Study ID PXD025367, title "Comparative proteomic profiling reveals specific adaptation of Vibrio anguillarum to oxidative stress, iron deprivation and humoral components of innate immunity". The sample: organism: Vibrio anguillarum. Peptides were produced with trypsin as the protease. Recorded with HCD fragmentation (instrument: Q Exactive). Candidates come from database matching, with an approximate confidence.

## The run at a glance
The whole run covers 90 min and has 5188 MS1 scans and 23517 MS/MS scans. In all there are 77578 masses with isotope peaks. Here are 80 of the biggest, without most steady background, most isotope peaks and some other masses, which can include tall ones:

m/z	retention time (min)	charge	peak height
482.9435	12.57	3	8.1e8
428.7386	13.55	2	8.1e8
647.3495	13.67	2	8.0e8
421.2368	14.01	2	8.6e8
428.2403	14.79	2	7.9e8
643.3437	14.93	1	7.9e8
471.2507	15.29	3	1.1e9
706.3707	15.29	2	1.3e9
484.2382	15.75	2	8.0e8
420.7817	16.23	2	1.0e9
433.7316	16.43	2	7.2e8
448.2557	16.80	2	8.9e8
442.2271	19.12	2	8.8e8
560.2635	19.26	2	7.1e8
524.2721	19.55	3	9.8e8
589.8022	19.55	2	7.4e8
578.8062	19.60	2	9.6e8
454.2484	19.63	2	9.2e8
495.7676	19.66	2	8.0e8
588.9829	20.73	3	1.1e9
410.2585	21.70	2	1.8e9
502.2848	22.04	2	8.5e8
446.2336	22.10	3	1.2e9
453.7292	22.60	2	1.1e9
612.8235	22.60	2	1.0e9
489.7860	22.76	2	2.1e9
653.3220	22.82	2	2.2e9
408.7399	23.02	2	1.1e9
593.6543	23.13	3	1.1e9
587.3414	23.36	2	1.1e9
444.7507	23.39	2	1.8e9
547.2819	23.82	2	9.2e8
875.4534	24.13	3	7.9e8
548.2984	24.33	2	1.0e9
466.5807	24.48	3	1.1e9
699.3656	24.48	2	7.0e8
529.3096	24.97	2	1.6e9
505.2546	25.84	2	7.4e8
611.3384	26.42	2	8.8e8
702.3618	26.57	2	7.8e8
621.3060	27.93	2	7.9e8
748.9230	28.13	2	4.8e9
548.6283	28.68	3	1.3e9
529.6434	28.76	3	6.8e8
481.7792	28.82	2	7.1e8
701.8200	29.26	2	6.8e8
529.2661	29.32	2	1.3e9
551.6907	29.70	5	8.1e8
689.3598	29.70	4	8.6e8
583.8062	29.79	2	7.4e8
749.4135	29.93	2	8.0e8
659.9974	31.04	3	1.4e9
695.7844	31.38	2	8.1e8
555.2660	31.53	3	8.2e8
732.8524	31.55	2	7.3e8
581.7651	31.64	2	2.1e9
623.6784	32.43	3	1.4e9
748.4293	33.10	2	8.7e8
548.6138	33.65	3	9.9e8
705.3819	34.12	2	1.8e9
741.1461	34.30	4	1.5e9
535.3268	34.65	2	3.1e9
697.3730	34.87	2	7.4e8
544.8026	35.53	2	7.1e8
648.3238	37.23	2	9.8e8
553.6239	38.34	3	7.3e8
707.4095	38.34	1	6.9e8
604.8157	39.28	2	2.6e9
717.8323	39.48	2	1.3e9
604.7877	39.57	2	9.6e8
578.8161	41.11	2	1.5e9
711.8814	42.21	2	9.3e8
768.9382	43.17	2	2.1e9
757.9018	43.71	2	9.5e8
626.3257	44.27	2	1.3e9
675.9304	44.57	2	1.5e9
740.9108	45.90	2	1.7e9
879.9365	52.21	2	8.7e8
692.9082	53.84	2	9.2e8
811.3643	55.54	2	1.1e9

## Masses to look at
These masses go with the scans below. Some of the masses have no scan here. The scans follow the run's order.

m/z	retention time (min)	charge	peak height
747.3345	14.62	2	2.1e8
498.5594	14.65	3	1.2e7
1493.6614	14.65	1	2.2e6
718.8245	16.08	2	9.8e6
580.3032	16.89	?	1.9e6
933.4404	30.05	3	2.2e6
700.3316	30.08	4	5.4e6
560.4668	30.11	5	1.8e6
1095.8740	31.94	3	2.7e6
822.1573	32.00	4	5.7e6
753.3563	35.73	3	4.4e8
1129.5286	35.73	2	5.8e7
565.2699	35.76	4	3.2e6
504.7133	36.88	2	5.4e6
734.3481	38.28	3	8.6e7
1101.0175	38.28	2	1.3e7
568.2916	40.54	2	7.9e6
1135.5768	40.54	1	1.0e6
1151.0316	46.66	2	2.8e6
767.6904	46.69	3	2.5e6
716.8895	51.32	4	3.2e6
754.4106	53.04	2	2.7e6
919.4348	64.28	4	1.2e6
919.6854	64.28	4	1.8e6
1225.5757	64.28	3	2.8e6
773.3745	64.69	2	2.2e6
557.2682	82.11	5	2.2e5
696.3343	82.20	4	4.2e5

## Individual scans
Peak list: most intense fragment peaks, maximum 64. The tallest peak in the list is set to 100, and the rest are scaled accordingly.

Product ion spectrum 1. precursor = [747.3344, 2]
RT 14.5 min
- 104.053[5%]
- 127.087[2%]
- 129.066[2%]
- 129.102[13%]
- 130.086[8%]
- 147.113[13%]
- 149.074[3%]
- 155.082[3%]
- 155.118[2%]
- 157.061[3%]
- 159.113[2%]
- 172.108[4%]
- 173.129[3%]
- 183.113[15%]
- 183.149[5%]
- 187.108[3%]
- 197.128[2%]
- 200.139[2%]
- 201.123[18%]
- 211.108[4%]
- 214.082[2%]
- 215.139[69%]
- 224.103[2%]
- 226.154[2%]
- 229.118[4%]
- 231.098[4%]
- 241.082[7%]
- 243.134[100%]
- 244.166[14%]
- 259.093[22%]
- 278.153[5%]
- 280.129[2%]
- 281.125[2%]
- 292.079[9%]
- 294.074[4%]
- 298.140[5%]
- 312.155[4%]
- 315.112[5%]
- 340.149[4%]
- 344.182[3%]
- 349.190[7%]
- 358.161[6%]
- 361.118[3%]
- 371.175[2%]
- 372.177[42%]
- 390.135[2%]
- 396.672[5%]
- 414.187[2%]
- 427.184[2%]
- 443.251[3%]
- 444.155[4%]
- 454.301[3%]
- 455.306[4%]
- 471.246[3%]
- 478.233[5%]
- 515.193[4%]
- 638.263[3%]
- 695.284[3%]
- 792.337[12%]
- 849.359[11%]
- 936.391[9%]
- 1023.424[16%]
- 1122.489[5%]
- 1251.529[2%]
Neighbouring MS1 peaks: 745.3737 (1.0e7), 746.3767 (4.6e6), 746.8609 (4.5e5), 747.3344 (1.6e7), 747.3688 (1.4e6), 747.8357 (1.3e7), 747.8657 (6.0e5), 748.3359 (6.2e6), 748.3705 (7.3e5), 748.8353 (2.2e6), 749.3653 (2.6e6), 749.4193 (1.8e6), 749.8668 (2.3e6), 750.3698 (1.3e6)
Leading candidate: IEEVSSGPGC[Carbamidomethyl]EAMK [firm, 99%]
Fragment ions: [(243.134, "b2"), (215.139, "a2"), (372.177, "b3"), (259.093, "int EE"), (201.123, "int EV-CO"), (1023.424, "y10"), (147.113, "y1"), (129.102, "y1-H2O"), (792.337, "y7"), (849.359, "y8"), (936.391, "y9"), (130.086, "y1-NH3"), (241.082, "int EE-H2O"), (349.190, "y3"), (358.161, "int EEV"), (278.153, "y2"), (478.233, "y4"), (1122.489, "y11"), (396.672, "y7++"), (315.112, "int PGC[Carbamidomethyl]"), (104.053, "imm(M)"), (515.193, "int PGC[Carbamidomethyl]EA"), (211.108, "int EV-H2O"), (229.118, "int EV"), (231.098, "int EE-CO"), (340.149, "int EEV-H2O"), (444.155, "int PGC[Carbamidomethyl]E"), (361.118, "int C[Carbamidomethyl]EA"), (443.251, "a4"), (187.108, "int VS"), (695.284, "y6"), (155.082, "int GP"), (344.182, "a3"), (471.246, "b4"), (638.263, "y5"), (1251.529, "y12"), (127.087, "int GP-CO"), (159.113, "int VS-CO")]

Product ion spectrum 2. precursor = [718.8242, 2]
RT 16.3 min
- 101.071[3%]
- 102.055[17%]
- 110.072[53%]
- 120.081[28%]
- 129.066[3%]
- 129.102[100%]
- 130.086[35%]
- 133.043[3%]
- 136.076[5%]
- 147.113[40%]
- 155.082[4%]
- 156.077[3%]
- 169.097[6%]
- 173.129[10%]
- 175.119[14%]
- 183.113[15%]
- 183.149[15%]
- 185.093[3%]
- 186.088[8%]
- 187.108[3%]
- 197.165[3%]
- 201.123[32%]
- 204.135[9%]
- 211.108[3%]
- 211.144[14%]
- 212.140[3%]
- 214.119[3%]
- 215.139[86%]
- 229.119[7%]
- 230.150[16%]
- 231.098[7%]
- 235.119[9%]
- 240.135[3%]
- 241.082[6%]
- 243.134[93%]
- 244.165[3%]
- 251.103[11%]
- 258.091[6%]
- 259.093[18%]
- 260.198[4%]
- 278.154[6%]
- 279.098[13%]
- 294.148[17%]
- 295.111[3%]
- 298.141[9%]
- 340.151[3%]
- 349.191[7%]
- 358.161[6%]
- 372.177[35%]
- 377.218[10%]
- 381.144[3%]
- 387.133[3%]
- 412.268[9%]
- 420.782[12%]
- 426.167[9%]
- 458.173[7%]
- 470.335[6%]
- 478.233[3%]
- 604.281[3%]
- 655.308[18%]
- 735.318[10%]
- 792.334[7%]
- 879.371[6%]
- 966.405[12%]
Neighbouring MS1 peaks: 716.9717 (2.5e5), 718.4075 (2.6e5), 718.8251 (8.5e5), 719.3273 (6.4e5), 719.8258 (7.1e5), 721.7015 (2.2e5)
Compared with scan 1, the neutral mass is about 57.02 Da lighter. Recurring here: scan 1's b2, b3, y1, y2, y3 and y4. Shifted by that mass: scan 1's y7 to 735.318, y8 to 792.334, y9 to 879.371, y10 to 966.405.
Leading candidate: IEEVSSGPGCEAMK [firm, 99%]
Fragment ions: [(129.102, "y1-H2O"), (243.134, "b2"), (215.139, "a2"), (147.113, "y1"), (372.177, "b3"), (130.086, "y1-NH3"), (102.055, "imm(E)"), (966.405, "y10"), (735.318, "y7"), (349.191, "y3"), (792.334, "y8"), (458.173, "int PGCEA"), (278.154, "y2"), (258.091, "int PGC"), (358.161, "int EEV"), (879.371, "y9"), (340.151, "int EEV-H2O"), (478.233, "y4"), (387.133, "int PGCE")]

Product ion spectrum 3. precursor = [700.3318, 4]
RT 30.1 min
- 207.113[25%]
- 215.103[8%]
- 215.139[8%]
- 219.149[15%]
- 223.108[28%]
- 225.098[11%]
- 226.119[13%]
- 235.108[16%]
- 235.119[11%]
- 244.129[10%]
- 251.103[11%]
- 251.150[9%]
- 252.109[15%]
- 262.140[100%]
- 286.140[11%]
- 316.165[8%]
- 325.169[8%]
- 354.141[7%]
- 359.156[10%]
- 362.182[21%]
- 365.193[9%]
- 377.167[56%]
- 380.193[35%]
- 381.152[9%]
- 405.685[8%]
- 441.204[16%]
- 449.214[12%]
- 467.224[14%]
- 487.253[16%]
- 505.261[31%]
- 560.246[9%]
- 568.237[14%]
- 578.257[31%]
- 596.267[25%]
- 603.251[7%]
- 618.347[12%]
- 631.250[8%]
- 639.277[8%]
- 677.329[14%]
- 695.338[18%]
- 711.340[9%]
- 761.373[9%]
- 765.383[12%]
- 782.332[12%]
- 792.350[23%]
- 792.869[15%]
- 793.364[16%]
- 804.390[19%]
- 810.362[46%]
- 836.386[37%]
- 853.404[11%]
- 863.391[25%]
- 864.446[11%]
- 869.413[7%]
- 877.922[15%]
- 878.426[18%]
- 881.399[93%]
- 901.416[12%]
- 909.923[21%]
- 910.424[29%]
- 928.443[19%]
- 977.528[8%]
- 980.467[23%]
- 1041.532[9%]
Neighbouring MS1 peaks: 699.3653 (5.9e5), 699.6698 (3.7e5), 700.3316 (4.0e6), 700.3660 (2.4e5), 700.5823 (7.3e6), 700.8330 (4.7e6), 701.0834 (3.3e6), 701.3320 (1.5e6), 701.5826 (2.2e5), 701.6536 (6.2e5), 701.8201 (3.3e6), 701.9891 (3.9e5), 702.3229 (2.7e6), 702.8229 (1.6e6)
Leading candidate: ELHSEVDAVFSYENHLYM[Oxidation]IKDDK [firm, 99%]
Fragment ions: [(262.140, "y2"), (881.399, "b8"), (377.167, "y3"), (810.362, "b7"), (836.386, "y13++"), (380.193, "b3"), (578.257, "b5-H2O"), (505.261, "y4"), (910.424, "y14++ isotope"), (223.108, "int SY-CO"), (596.267, "b5"), (207.113, "int FS-CO"), (863.391, "b8-H2O"), (792.350, "b7-H2O"), (980.467, "b9"), (362.182, "b3-H2O"), (909.923, "y14++"), (804.390, "y13-CH4SO++"), (928.443, "y7"), (695.338, "b6"), (878.426, "y14-CH4SO++ isotope"), (793.364, "y12++ isotope"), (235.108, "int FS"), (441.204, "b8++"), (487.253, "y4-H2O"), (252.109, "int NH"), (877.922, "y14-CH4SO++"), (792.869, "y12++"), (467.224, "b4"), (677.329, "b6-H2O"), (765.383, "y6"), (449.214, "b4-H2O"), (901.416, "y14-NH3++"), (618.347, "y5"), (286.140, "int VDA"), (225.098, "int HS"), (853.404, "a8"), (251.103, "int SY"), (864.446, "y7-CH4SO"), (359.156, "y3-H2O"), (244.129, "y2-H2O"), (251.150, "int LH"), (365.193, "int NHL"), (381.152, "int ENH"), (1041.532, "y8"), (711.340, "y11++"), (215.139, "a2"), (977.528, "y8-CH4SO"), (405.685, "b7++"), (215.103, "int VD"), (354.141, "int HSE")]

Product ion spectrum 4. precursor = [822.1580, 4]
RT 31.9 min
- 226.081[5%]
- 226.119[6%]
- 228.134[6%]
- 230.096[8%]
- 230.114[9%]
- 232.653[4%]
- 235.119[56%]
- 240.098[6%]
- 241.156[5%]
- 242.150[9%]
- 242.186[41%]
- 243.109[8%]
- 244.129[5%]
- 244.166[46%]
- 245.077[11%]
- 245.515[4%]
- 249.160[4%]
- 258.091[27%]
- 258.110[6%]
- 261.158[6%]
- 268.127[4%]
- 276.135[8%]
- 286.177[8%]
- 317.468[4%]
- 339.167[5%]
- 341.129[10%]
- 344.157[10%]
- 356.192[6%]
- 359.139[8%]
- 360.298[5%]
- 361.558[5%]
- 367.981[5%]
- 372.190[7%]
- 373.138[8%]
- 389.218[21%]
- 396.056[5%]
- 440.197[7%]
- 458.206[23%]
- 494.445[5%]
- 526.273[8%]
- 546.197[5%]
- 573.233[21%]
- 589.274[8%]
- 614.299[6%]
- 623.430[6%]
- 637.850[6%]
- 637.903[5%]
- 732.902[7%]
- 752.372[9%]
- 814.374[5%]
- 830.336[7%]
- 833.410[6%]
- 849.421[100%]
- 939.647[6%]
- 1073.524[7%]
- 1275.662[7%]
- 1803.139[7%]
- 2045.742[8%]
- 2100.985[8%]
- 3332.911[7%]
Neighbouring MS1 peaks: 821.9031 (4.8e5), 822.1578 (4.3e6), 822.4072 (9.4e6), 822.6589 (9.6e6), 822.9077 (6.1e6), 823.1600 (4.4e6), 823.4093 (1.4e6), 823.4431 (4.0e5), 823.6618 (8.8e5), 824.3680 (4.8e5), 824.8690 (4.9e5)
Leading candidate: LKPC[Carbamidomethyl]TVDEQLMNTQNIQFLYPPEHQNK [tentative, 60%]
Fragment ions: [(849.421, "y7"), (242.186, "b2"), (458.206, "int PC[Carbamidomethyl]TV"), (573.233, "int PC[Carbamidomethyl]TVD"), (389.218, "y3"), (344.157, "int NTQ"), (341.129, "int PC[Carbamidomethyl]T-H2O"), (752.372, "y6"), (359.139, "int PC[Carbamidomethyl]T"), (526.273, "y4"), (589.274, "int PPEHQ"), (373.138, "int DEQ"), (372.190, "y3-NH3"), (261.158, "y2"), (356.192, "int QNI"), (244.129, "y2-NH3")]

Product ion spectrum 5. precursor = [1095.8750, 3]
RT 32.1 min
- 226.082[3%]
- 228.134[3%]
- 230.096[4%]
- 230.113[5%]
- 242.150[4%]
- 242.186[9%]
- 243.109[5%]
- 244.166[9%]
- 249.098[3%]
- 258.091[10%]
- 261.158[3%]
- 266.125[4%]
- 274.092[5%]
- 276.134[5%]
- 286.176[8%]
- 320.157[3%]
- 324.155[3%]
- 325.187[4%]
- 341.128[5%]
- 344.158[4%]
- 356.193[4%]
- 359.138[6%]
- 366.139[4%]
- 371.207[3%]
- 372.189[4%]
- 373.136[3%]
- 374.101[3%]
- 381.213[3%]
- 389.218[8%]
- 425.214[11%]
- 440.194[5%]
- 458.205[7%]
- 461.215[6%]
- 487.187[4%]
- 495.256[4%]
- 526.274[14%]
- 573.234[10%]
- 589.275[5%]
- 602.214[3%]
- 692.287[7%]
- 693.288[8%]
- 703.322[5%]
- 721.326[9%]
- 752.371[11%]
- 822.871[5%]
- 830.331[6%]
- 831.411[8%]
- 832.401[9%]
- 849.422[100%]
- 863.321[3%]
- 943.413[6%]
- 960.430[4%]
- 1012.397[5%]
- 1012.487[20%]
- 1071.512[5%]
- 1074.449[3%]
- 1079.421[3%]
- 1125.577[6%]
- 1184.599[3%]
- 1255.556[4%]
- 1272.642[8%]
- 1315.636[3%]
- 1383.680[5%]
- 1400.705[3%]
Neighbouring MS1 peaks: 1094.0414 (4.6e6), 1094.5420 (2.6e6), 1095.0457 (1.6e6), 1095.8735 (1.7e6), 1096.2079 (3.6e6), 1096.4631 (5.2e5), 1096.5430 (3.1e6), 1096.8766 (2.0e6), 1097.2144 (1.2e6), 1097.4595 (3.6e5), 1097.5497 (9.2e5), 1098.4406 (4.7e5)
Leading candidate: LKPC[Carbamidomethyl]TVDEQLMNTQNIQFLYPPEHQNK [firm, 99%]
Fragment ions: [(849.422, "y7"), (1012.487, "y8"), (526.274, "y4"), (752.371, "y6"), (425.214, "y7++"), (258.091, "int PC[Carbamidomethyl]"), (573.234, "int PC[Carbamidomethyl]TVD"), (832.401, "y7-NH3"), (242.186, "b2"), (1272.642, "y10"), (389.218, "y3"), (831.411, "y7-H2O"), (458.205, "int PC[Carbamidomethyl]TV"), (359.138, "int PC[Carbamidomethyl]T"), (461.215, "int PPEH"), (1125.577, "y9"), (1383.680, "y11-NH3"), (243.109, "int QN"), (589.275, "int PPEHQ"), (1071.512, "b9"), (341.128, "int PC[Carbamidomethyl]T-H2O"), (230.113, "int TQ"), (276.134, "int QF"), (703.322, "int PPEHQN"), (356.193, "int QNI"), (372.189, "y3-NH3"), (344.158, "int NTQ"), (242.150, "int QL"), (266.125, "int HQ"), (230.096, "int PC[Carbamidomethyl]-CO"), (261.158, "y2"), (324.155, "int PPE"), (1400.705, "y11"), (1184.599, "b10"), (373.136, "int DEQ"), (228.134, "int NI"), (371.207, "y3-H2O"), (1315.636, "b11")]

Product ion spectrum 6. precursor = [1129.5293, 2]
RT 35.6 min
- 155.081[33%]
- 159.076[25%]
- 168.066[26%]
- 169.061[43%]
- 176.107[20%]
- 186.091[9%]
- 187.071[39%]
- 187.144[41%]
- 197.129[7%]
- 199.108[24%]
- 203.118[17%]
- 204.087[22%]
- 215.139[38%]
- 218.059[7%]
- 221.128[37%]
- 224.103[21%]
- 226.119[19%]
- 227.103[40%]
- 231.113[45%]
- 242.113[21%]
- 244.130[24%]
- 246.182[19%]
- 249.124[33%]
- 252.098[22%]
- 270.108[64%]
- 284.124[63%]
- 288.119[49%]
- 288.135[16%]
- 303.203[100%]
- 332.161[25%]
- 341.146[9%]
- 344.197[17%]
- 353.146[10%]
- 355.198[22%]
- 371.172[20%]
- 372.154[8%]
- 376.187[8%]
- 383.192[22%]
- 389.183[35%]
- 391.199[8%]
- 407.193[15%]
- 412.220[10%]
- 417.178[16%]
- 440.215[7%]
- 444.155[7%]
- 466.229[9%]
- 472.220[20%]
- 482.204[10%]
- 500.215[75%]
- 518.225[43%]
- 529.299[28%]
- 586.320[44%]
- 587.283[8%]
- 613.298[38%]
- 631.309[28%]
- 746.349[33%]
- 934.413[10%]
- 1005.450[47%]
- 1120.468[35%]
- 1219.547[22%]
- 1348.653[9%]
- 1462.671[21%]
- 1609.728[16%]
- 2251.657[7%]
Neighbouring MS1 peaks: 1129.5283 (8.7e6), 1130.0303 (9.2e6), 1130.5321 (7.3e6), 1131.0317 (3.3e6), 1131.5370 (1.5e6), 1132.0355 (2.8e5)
Leading candidate: EGTFTLFDKVDAGMC[Carbamidomethyl]GPEGVK [firm, 99%]
Fragment ions: [(303.203, "y3"), (270.108, "b3-H2O"), (284.124, "int GPE"), (288.119, "b3"), (1005.450, "y10"), (231.113, "int TF-H2O"), (586.320, "y6"), (169.061, "b2-H2O"), (518.225, "b5-H2O"), (187.144, "int TL-CO"), (227.103, "int PE"), (187.071, "b2"), (215.139, "int TL"), (221.128, "int TF-CO"), (1120.468, "y11"), (746.349, "y7"), (155.081, "int GP"), (249.124, "int TF"), (631.309, "b6-H2O"), (529.299, "y5"), (159.076, "a2"), (244.130, "int DK"), (199.108, "int PE-CO"), (383.192, "int PEGV"), (1219.547, "y12"), (1462.671, "y14"), (246.182, "y2"), (417.178, "b4-H2O"), (1609.728, "y15"), (407.193, "int GTFT"), (934.413, "y9"), (341.146, "int GPEG"), (391.199, "int FDK"), (376.187, "int LFD"), (197.129, "int TL-H2O"), (218.059, "int C[Carbamidomethyl]G"), (444.155, "int C[Carbamidomethyl]GPE")]

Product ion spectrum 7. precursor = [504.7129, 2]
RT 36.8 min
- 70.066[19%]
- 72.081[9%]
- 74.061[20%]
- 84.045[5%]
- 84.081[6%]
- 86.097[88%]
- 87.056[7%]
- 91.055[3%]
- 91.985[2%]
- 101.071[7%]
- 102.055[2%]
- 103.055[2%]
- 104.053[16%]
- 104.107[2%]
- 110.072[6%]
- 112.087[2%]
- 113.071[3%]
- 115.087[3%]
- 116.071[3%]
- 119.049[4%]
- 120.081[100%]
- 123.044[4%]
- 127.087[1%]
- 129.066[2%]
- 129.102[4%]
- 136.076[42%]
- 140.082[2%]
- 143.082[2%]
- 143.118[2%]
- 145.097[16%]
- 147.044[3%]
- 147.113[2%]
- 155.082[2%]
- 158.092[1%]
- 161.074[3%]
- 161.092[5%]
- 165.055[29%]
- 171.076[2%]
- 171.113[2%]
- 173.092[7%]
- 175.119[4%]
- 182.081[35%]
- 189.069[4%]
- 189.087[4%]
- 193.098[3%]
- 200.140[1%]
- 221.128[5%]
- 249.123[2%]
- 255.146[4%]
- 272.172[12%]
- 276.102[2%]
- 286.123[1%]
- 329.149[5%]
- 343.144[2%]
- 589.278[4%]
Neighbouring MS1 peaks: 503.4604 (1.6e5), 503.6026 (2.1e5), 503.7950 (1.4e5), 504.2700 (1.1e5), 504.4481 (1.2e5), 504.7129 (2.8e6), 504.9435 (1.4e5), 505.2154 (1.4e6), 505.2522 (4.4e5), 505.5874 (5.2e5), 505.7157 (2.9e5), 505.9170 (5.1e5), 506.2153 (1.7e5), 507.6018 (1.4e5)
Leading candidate: no peptide assigned

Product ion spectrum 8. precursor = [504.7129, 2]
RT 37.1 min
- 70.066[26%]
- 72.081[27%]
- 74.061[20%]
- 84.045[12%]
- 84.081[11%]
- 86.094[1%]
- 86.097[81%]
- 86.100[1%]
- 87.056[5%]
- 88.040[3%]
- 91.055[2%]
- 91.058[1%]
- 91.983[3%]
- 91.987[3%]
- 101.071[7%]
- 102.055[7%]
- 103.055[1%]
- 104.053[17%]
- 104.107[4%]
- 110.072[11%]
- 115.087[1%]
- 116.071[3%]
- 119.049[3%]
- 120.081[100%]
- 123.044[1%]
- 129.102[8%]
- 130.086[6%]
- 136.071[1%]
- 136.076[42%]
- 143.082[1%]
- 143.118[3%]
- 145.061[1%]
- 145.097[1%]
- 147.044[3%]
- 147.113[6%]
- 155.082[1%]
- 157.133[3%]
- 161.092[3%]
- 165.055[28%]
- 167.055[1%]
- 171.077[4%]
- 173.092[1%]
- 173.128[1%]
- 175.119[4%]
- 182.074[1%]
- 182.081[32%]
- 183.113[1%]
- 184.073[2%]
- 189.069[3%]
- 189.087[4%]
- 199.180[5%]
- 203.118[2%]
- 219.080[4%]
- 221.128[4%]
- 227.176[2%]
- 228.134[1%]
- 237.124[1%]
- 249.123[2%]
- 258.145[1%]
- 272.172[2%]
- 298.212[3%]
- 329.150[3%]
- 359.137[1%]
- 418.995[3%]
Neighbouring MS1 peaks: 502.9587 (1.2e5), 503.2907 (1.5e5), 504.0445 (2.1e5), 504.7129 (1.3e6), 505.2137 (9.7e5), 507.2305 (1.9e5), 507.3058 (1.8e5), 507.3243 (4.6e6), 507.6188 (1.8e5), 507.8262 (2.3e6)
Leading candidate: no reliable match

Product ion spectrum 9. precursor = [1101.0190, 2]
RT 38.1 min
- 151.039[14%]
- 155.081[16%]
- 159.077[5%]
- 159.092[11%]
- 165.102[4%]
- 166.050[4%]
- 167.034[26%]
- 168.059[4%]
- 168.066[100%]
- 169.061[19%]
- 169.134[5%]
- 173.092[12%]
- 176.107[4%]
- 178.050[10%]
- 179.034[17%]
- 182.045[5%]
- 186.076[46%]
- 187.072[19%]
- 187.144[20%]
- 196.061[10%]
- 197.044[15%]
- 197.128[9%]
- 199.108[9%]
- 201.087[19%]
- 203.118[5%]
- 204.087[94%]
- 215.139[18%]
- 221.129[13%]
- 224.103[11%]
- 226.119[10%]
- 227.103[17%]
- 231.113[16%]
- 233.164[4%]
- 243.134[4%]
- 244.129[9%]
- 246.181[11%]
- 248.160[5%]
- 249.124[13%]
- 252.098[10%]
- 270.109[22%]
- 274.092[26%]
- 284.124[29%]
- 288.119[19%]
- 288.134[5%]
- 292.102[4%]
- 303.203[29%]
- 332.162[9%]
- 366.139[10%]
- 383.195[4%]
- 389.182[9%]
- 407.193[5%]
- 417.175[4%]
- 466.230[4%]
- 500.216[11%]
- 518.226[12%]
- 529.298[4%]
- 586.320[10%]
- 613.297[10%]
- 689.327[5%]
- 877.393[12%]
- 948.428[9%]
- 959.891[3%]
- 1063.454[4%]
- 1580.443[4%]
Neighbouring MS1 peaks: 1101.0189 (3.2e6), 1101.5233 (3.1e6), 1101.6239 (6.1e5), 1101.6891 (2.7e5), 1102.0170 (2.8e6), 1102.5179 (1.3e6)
Compared with scan 6, the neutral mass is about 57.02 Da lighter. Shared peaks include that scan's b2, b3, y2, y3, y5 and y6. Moved by the same mass: that scan's y7 to 689.327, y9 to 877.393, y10 to 948.428, y11 to 1063.454.
Leading candidate: EGTFTLFDKVDAGMCGPEGVK [firm, 99%]
Fragment ions: [(284.124, "int GPE"), (303.203, "y3"), (270.109, "b3-H2O"), (288.119, "b3"), (169.061, "b2-H2O"), (187.072, "b2"), (518.226, "b5-H2O"), (877.393, "y9"), (246.181, "y2"), (586.320, "y6"), (948.428, "y10"), (159.077, "a2"), (407.193, "int GTFT"), (689.327, "y7"), (1063.454, "y11"), (383.195, "int PEGV"), (529.298, "y5"), (417.175, "b4-H2O")]

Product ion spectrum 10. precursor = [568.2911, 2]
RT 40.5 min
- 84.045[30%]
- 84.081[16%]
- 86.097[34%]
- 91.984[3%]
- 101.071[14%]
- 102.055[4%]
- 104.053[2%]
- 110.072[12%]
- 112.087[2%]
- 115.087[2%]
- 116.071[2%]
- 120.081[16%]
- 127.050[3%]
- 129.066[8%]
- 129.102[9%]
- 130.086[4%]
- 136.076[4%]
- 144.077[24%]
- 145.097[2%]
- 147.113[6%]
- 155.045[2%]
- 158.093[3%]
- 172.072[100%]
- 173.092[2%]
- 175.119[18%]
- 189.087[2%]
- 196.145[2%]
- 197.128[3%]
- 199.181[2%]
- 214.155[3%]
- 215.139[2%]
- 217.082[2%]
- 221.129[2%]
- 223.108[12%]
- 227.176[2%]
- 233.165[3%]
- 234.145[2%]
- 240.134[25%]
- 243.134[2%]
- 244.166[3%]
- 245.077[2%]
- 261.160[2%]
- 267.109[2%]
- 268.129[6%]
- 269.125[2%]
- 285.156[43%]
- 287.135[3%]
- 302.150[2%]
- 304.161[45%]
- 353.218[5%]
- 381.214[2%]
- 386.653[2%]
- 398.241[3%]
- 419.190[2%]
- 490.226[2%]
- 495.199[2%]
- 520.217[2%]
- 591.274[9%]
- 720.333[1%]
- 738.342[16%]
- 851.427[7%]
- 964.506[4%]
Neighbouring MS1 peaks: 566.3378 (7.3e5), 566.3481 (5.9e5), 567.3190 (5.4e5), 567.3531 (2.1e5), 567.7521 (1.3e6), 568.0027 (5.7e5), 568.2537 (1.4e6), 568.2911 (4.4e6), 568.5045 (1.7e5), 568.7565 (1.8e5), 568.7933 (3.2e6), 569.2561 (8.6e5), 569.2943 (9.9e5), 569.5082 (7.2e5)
Leading candidate: [Carbamyl]-QLLFTADER [good, 85%]
Fragment ions: [(172.072, "b1"), (304.161, "y2"), (285.156, "b2"), (86.097, "imm(L/I)"), (84.045, "imm(E-H2O)"), (144.077, "a1"), (175.119, "y1"), (120.081, "imm(F)"), (738.342, "y6"), (101.071, "imm(Q)"), (591.274, "y5"), (851.427, "y7"), (268.129, "b2-NH3"), (102.055, "imm(E)"), (964.506, "y8"), (287.135, "y2-NH3"), (233.165, "int LF-CO"), (398.241, "b3"), (158.093, "y1-NH3"), (217.082, "int DE-CO"), (199.181, "int LL-CO"), (419.190, "y3"), (173.092, "int TA"), (112.087, "imm(R-NH3)"), (145.097, "int TA-CO"), (261.160, "int LF"), (490.226, "y4"), (245.077, "int DE"), (227.176, "int LL"), (381.214, "b3-NH3"), (720.333, "y6-H2O")]

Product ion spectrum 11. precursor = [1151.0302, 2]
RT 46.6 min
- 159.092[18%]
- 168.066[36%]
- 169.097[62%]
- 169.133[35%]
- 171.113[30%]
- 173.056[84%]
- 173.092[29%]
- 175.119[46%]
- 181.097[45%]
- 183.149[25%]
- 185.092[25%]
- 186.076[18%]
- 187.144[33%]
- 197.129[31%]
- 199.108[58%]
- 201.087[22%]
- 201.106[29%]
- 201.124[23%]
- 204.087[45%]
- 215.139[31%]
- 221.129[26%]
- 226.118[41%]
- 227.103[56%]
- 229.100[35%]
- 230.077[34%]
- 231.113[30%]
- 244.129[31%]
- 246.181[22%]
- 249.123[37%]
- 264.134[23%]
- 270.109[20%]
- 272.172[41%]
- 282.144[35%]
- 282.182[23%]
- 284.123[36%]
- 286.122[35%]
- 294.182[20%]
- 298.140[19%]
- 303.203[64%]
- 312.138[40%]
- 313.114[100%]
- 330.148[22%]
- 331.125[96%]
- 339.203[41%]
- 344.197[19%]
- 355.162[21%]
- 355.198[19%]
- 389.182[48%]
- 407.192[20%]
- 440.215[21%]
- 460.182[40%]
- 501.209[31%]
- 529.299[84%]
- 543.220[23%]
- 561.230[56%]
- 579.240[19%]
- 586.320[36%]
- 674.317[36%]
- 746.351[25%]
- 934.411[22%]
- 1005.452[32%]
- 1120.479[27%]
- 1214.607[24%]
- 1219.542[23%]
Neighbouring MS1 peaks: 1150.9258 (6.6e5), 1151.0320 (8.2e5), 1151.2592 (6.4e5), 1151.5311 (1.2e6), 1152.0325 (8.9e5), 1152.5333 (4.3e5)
Relative to scan 6, this peptide measures about 43.00 Da heavier. The peaks in common include that scan's y3, y5, y6, y7, y9, y10, y11 and y12. Moved by the same mass: that scan's b2 to 230.077, b3 to 331.125.
Leading candidate: [Carbamyl]-EGTFTLFDKVDAGMC[Carbamidomethyl]GPEGVK [good, 90%]
Fragment ions: [(313.114, "b3-H2O"), (331.125, "b3"), (529.299, "y5"), (173.056, "b1"), (303.203, "y3"), (561.230, "b5-H2O"), (460.182, "b4-H2O"), (586.320, "y6"), (674.317, "y13++"), (284.123, "int GPE"), (230.077, "b2"), (1005.452, "y10"), (1120.479, "y11"), (746.351, "y7"), (1219.542, "y12"), (246.181, "y2"), (934.411, "y9"), (407.192, "int GTFT"), (579.240, "b5")]

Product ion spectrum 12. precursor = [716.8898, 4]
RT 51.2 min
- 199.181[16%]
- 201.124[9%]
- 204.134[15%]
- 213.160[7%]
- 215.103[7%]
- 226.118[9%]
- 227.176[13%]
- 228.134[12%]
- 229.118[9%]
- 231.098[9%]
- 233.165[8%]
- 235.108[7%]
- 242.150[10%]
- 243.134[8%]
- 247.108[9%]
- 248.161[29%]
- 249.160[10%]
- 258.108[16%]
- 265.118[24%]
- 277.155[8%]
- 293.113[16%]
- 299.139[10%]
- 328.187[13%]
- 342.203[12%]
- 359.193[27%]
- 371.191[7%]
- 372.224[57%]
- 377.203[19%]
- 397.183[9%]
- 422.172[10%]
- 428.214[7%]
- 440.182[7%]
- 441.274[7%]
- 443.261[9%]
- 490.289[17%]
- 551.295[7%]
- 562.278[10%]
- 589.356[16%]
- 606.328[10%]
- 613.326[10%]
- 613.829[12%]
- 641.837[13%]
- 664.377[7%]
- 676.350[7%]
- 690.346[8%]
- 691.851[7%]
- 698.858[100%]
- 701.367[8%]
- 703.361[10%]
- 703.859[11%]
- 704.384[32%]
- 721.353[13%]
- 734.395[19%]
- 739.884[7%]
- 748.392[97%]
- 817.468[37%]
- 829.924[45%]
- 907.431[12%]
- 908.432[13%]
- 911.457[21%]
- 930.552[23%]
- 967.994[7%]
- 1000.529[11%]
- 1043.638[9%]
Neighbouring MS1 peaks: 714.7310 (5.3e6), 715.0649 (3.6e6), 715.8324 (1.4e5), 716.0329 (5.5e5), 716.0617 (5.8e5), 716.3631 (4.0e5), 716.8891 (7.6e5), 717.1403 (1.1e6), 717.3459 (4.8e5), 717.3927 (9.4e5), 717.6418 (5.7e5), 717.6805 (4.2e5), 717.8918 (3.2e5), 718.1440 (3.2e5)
Leading candidate: ISNVHLHAQGPAGNVYYLLLDVLETK [firm, 99%]
Fragment ions: [(698.858, "b14++"), (748.392, "b15++"), (829.924, "b16++"), (817.468, "y7"), (704.384, "y6"), (248.161, "y2"), (359.193, "y3-H2O"), (930.552, "y8"), (911.457, "b17++"), (734.395, "y20+++"), (377.203, "y3"), (490.289, "y4"), (199.181, "int LL-CO"), (589.356, "y5"), (641.837, "b13++"), (227.176, "int LL"), (328.187, "int LDV"), (342.203, "int LLD"), (613.829, "b12++ isotope"), (1000.529, "b9"), (613.326, "b12++"), (249.160, "int YL-CO"), (201.124, "b2"), (1043.638, "y9"), (226.118, "int GPA"), (231.098, "int ET"), (229.118, "int LD"), (243.134, "int LE"), (277.155, "int YL"), (690.346, "b14-NH3++"), (664.377, "b6"), (551.295, "b5"), (215.103, "int DV"), (441.274, "int LLDV"), (739.884, "b15-NH3++"), (967.994, "b18++"), (213.160, "int VL")]

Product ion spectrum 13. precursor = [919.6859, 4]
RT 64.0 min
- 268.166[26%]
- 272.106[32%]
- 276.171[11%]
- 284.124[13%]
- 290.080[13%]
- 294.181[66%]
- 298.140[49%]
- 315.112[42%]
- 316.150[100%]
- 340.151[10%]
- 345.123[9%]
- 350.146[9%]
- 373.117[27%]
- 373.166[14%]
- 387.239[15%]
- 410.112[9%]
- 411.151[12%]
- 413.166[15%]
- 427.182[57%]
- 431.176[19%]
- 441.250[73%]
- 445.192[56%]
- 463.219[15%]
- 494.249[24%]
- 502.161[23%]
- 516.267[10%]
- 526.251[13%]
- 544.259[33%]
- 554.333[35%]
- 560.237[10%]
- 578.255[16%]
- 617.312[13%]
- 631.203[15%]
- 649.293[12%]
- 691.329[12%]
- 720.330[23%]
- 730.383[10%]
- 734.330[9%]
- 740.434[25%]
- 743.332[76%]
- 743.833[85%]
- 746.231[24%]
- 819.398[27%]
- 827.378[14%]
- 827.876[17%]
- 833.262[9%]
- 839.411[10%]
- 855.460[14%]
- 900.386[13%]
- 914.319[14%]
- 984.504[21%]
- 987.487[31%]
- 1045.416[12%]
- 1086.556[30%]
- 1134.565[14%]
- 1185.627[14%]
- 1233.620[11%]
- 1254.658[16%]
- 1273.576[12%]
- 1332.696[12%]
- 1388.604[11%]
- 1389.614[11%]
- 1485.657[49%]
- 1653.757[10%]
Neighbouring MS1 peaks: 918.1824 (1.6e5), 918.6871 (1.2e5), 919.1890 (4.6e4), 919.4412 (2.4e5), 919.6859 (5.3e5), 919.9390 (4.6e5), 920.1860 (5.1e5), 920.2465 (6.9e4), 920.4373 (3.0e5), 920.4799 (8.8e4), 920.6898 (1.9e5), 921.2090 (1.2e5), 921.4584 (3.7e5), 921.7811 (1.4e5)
Leading candidate: DISEVFPGIPDHLDAAVVC[Carbamidomethyl]PAPDC[Carbamidomethyl]EEDAVIFFK isolated at M+3 [good, 90%]
Fragment ions: [(316.150, "b3"), (441.250, "y3"), (294.181, "y2"), (427.182, "b4-H2O"), (445.192, "b4"), (298.140, "b3-H2O"), (554.333, "y4"), (544.259, "b5"), (373.117, "int PDC[Carbamidomethyl]"), (268.166, "int PGI"), (746.231, "int PDC[Carbamidomethyl]EED"), (502.161, "int PDC[Carbamidomethyl]E"), (578.255, "int PDHLD"), (463.219, "int SEVF"), (631.203, "int PDC[Carbamidomethyl]EE"), (284.124, "int APD"), (526.251, "b5-H2O"), (691.329, "b6"), (649.293, "int PDHLDA"), (276.171, "y2-H2O"), (839.411, "b16++"), (516.267, "a5"), (350.146, "int PDH")]

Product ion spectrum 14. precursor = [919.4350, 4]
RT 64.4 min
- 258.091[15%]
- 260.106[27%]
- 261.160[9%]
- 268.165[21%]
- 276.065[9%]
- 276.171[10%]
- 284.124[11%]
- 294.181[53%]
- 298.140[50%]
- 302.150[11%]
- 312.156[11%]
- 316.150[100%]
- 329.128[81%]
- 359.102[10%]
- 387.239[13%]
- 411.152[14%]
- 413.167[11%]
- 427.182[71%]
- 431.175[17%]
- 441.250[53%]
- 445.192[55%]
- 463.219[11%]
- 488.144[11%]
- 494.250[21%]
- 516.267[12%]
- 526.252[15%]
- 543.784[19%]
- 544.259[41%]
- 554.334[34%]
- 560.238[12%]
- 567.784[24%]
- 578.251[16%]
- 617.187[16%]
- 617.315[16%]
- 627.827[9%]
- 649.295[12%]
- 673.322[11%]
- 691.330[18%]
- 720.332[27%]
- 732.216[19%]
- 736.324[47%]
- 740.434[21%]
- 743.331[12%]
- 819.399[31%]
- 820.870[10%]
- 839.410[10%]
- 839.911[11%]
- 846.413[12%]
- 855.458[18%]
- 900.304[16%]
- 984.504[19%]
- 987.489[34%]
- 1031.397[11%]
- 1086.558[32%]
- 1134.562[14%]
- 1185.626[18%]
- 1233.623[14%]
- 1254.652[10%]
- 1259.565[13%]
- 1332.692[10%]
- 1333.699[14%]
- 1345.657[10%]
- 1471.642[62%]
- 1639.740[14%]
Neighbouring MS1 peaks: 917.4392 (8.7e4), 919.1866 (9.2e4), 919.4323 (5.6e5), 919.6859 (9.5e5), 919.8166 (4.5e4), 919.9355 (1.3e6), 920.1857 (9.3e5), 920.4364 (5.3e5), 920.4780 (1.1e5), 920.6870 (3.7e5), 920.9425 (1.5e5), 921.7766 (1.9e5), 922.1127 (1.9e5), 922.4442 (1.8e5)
Leading candidate: DISEVFPGIPDHLDAAVVC[Carbamidomethyl]PAPDC[Carbamidomethyl]EEDAVIFFK isolated at M+2 [good, 90%]
Fragment ions: [(316.150, "b3"), (329.128, "int C[Carbamidomethyl]PA"), (427.182, "b4-H2O"), (445.192, "b4"), (441.250, "y3"), (294.181, "y2"), (298.140, "b3-H2O"), (544.259, "b5"), (554.334, "y4"), (268.165, "int PGI"), (691.330, "b6"), (526.252, "b5-H2O"), (516.267, "a5"), (649.295, "int PDHLDA"), (284.124, "int APD"), (463.219, "int SEVF"), (839.911, "b16++ isotope"), (673.322, "b6-H2O"), (302.150, "int FPG"), (276.171, "y2-H2O"), (839.410, "b16++")]

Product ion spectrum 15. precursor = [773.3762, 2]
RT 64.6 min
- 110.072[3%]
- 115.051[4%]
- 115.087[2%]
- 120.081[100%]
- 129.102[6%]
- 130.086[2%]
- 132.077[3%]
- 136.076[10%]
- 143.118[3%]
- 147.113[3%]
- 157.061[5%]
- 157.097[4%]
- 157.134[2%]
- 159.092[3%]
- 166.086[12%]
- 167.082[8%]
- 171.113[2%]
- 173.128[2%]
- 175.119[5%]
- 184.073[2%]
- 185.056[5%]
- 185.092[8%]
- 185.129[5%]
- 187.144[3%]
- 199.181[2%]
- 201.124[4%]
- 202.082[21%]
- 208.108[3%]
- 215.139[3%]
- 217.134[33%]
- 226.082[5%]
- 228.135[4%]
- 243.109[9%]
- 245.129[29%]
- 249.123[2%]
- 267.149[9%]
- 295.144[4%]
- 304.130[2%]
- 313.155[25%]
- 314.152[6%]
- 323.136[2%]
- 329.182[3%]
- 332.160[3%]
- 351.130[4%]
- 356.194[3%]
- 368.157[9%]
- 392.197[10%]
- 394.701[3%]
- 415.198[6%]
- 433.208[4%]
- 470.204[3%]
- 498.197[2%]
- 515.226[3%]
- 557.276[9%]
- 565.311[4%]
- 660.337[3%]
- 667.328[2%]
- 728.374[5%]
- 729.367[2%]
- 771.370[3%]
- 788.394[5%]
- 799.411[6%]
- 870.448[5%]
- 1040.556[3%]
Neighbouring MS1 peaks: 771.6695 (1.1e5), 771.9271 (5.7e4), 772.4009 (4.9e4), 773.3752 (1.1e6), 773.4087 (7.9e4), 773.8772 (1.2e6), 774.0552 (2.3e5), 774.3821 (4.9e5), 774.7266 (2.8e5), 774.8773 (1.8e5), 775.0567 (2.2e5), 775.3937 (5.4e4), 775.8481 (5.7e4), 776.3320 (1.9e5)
Leading candidate: SNPSFTLNQPFFF [fair, 75%]
Fragment ions: [(120.081, "imm(F)"), (217.134, "int PF-CO"), (245.129, "int PF"), (313.155, "y2"), (202.082, "b2"), (166.086, "y1"), (392.197, "int PFF"), (557.276, "y4"), (368.157, "b4-H2O"), (243.109, "int NQ"), (167.082, "int PS-H2O"), (185.092, "int PS"), (314.152, "int PSF-H2O"), (185.056, "b2-NH3"), (433.208, "int PSFT"), (157.097, "int PS-CO"), (295.144, "y2-H2O"), (228.135, "int LN"), (215.139, "int TL"), (332.160, "int PSF"), (515.226, "b5-H2O"), (187.144, "int TL-CO"), (356.194, "int LNQ"), (660.337, "int PSFTLN"), (329.182, "int TLN"), (184.073, "b2-H2O"), (729.367, "b7-H2O"), (249.123, "int FT")]

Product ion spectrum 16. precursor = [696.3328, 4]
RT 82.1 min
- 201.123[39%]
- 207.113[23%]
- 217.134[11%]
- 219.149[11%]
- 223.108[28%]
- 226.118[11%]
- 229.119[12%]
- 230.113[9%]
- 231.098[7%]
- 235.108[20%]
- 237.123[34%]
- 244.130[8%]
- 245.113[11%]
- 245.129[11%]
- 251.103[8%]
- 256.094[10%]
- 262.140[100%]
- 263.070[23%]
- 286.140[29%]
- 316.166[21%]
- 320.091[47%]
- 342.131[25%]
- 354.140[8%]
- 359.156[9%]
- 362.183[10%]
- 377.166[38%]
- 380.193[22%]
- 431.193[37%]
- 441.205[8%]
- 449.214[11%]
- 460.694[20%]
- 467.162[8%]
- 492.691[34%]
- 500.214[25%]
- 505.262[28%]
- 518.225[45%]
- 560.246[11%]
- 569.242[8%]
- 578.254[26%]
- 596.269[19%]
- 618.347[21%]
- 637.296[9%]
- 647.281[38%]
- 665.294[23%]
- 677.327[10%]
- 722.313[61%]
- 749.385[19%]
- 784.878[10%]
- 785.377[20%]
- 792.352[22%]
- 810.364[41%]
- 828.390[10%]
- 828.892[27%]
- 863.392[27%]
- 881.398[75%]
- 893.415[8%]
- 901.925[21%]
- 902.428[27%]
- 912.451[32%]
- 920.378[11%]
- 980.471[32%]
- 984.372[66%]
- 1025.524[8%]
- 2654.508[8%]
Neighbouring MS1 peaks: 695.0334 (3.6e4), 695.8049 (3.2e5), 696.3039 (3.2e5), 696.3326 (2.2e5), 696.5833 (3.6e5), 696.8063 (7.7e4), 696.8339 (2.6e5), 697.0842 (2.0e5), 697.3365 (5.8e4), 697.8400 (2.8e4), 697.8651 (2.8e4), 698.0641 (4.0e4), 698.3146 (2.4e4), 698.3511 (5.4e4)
Against scan 3, this peptide measures about 16.00 Da lighter. Recurring here: scan 3's b7, b8, b8++, b9, y2, y3, y4 and y5. Moved by the same mass, divided by the ion's charge: that scan's y6 to 749.385, y7 to 912.451, y8 to 1025.524, y12++ to 784.878, y13++ to 828.390.
Leading candidate: ELHSEVDAVFSYENHLYMIKDDK [firm, 99%]
Fragment ions: [(262.140, "y2"), (881.398, "b8"), (810.364, "b7"), (201.123, "int EV-CO"), (377.166, "y3"), (912.451, "y7"), (980.471, "b9"), (286.140, "int VDA"), (505.262, "y4"), (223.108, "int SY-CO"), (902.428, "y14++ isotope"), (863.392, "b8-H2O"), (578.254, "b5-H2O"), (207.113, "int FS-CO"), (380.193, "b3"), (792.352, "b7-H2O"), (901.925, "y14++"), (618.347, "y5"), (235.108, "int FS"), (749.385, "y6"), (596.269, "b5"), (229.119, "int EV"), (449.214, "b4-H2O"), (245.113, "y2-NH3"), (828.390, "y13++"), (784.878, "y12++"), (677.327, "b6-H2O"), (362.183, "b3-H2O"), (359.156, "y3-H2O"), (441.205, "b8++"), (1025.524, "y8"), (893.415, "y14-NH3++"), (251.103, "int SY"), (244.130, "y2-H2O"), (354.140, "int HSE")]

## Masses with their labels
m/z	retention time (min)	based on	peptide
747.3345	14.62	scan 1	IEEVSSGPGC[Carbamidomethyl]EAMK
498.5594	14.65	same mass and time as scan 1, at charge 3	IEEVSSGPGC[Carbamidomethyl]EAMK
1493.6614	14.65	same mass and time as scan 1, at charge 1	IEEVSSGPGC[Carbamidomethyl]EAMK
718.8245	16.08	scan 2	IEEVSSGPGCEAMK
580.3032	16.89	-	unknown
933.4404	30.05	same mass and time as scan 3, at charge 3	ELHSEVDAVFSYENHLYM[Oxidation]IKDDK
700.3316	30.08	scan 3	ELHSEVDAVFSYENHLYM[Oxidation]IKDDK
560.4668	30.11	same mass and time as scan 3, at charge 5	ELHSEVDAVFSYENHLYM[Oxidation]IKDDK
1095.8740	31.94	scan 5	LKPC[Carbamidomethyl]TVDEQLMNTQNIQFLYPPEHQNK
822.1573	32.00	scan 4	LKPC[Carbamidomethyl]TVDEQLMNTQNIQFLYPPEHQNK (uncertain)
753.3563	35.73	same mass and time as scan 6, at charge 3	EGTFTLFDKVDAGMC[Carbamidomethyl]GPEGVK
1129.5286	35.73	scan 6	EGTFTLFDKVDAGMC[Carbamidomethyl]GPEGVK
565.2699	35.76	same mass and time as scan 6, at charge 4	EGTFTLFDKVDAGMC[Carbamidomethyl]GPEGVK
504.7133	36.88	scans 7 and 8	unknown
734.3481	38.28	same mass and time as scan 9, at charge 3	EGTFTLFDKVDAGMCGPEGVK
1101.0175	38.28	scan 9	EGTFTLFDKVDAGMCGPEGVK
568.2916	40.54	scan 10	[Carbamyl]-QLLFTADER
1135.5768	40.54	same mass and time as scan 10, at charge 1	[Carbamyl]-QLLFTADER
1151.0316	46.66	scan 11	[Carbamyl]-EGTFTLFDKVDAGMC[Carbamidomethyl]GPEGVK
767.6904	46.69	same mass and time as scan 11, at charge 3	[Carbamyl]-EGTFTLFDKVDAGMC[Carbamidomethyl]GPEGVK
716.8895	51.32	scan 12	ISNVHLHAQGPAGNVYYLLLDVLETK
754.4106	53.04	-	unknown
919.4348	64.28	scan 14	DISEVFPGIPDHLDAAVVC[Carbamidomethyl]PAPDC[Carbamidomethyl]EEDAVIFFK isolated at M+2
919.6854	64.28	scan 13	DISEVFPGIPDHLDAAVVC[Carbamidomethyl]PAPDC[Carbamidomethyl]EEDAVIFFK isolated at M+3
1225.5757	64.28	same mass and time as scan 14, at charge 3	DISEVFPGIPDHLDAAVVC[Carbamidomethyl]PAPDC[Carbamidomethyl]EEDAVIFFK isolated at M+2
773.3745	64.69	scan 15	SNPSFTLNQPFFF (uncertain)
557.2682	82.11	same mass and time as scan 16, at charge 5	ELHSEVDAVFSYENHLYMIKDDK
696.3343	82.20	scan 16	ELHSEVDAVFSYENHLYMIKDDK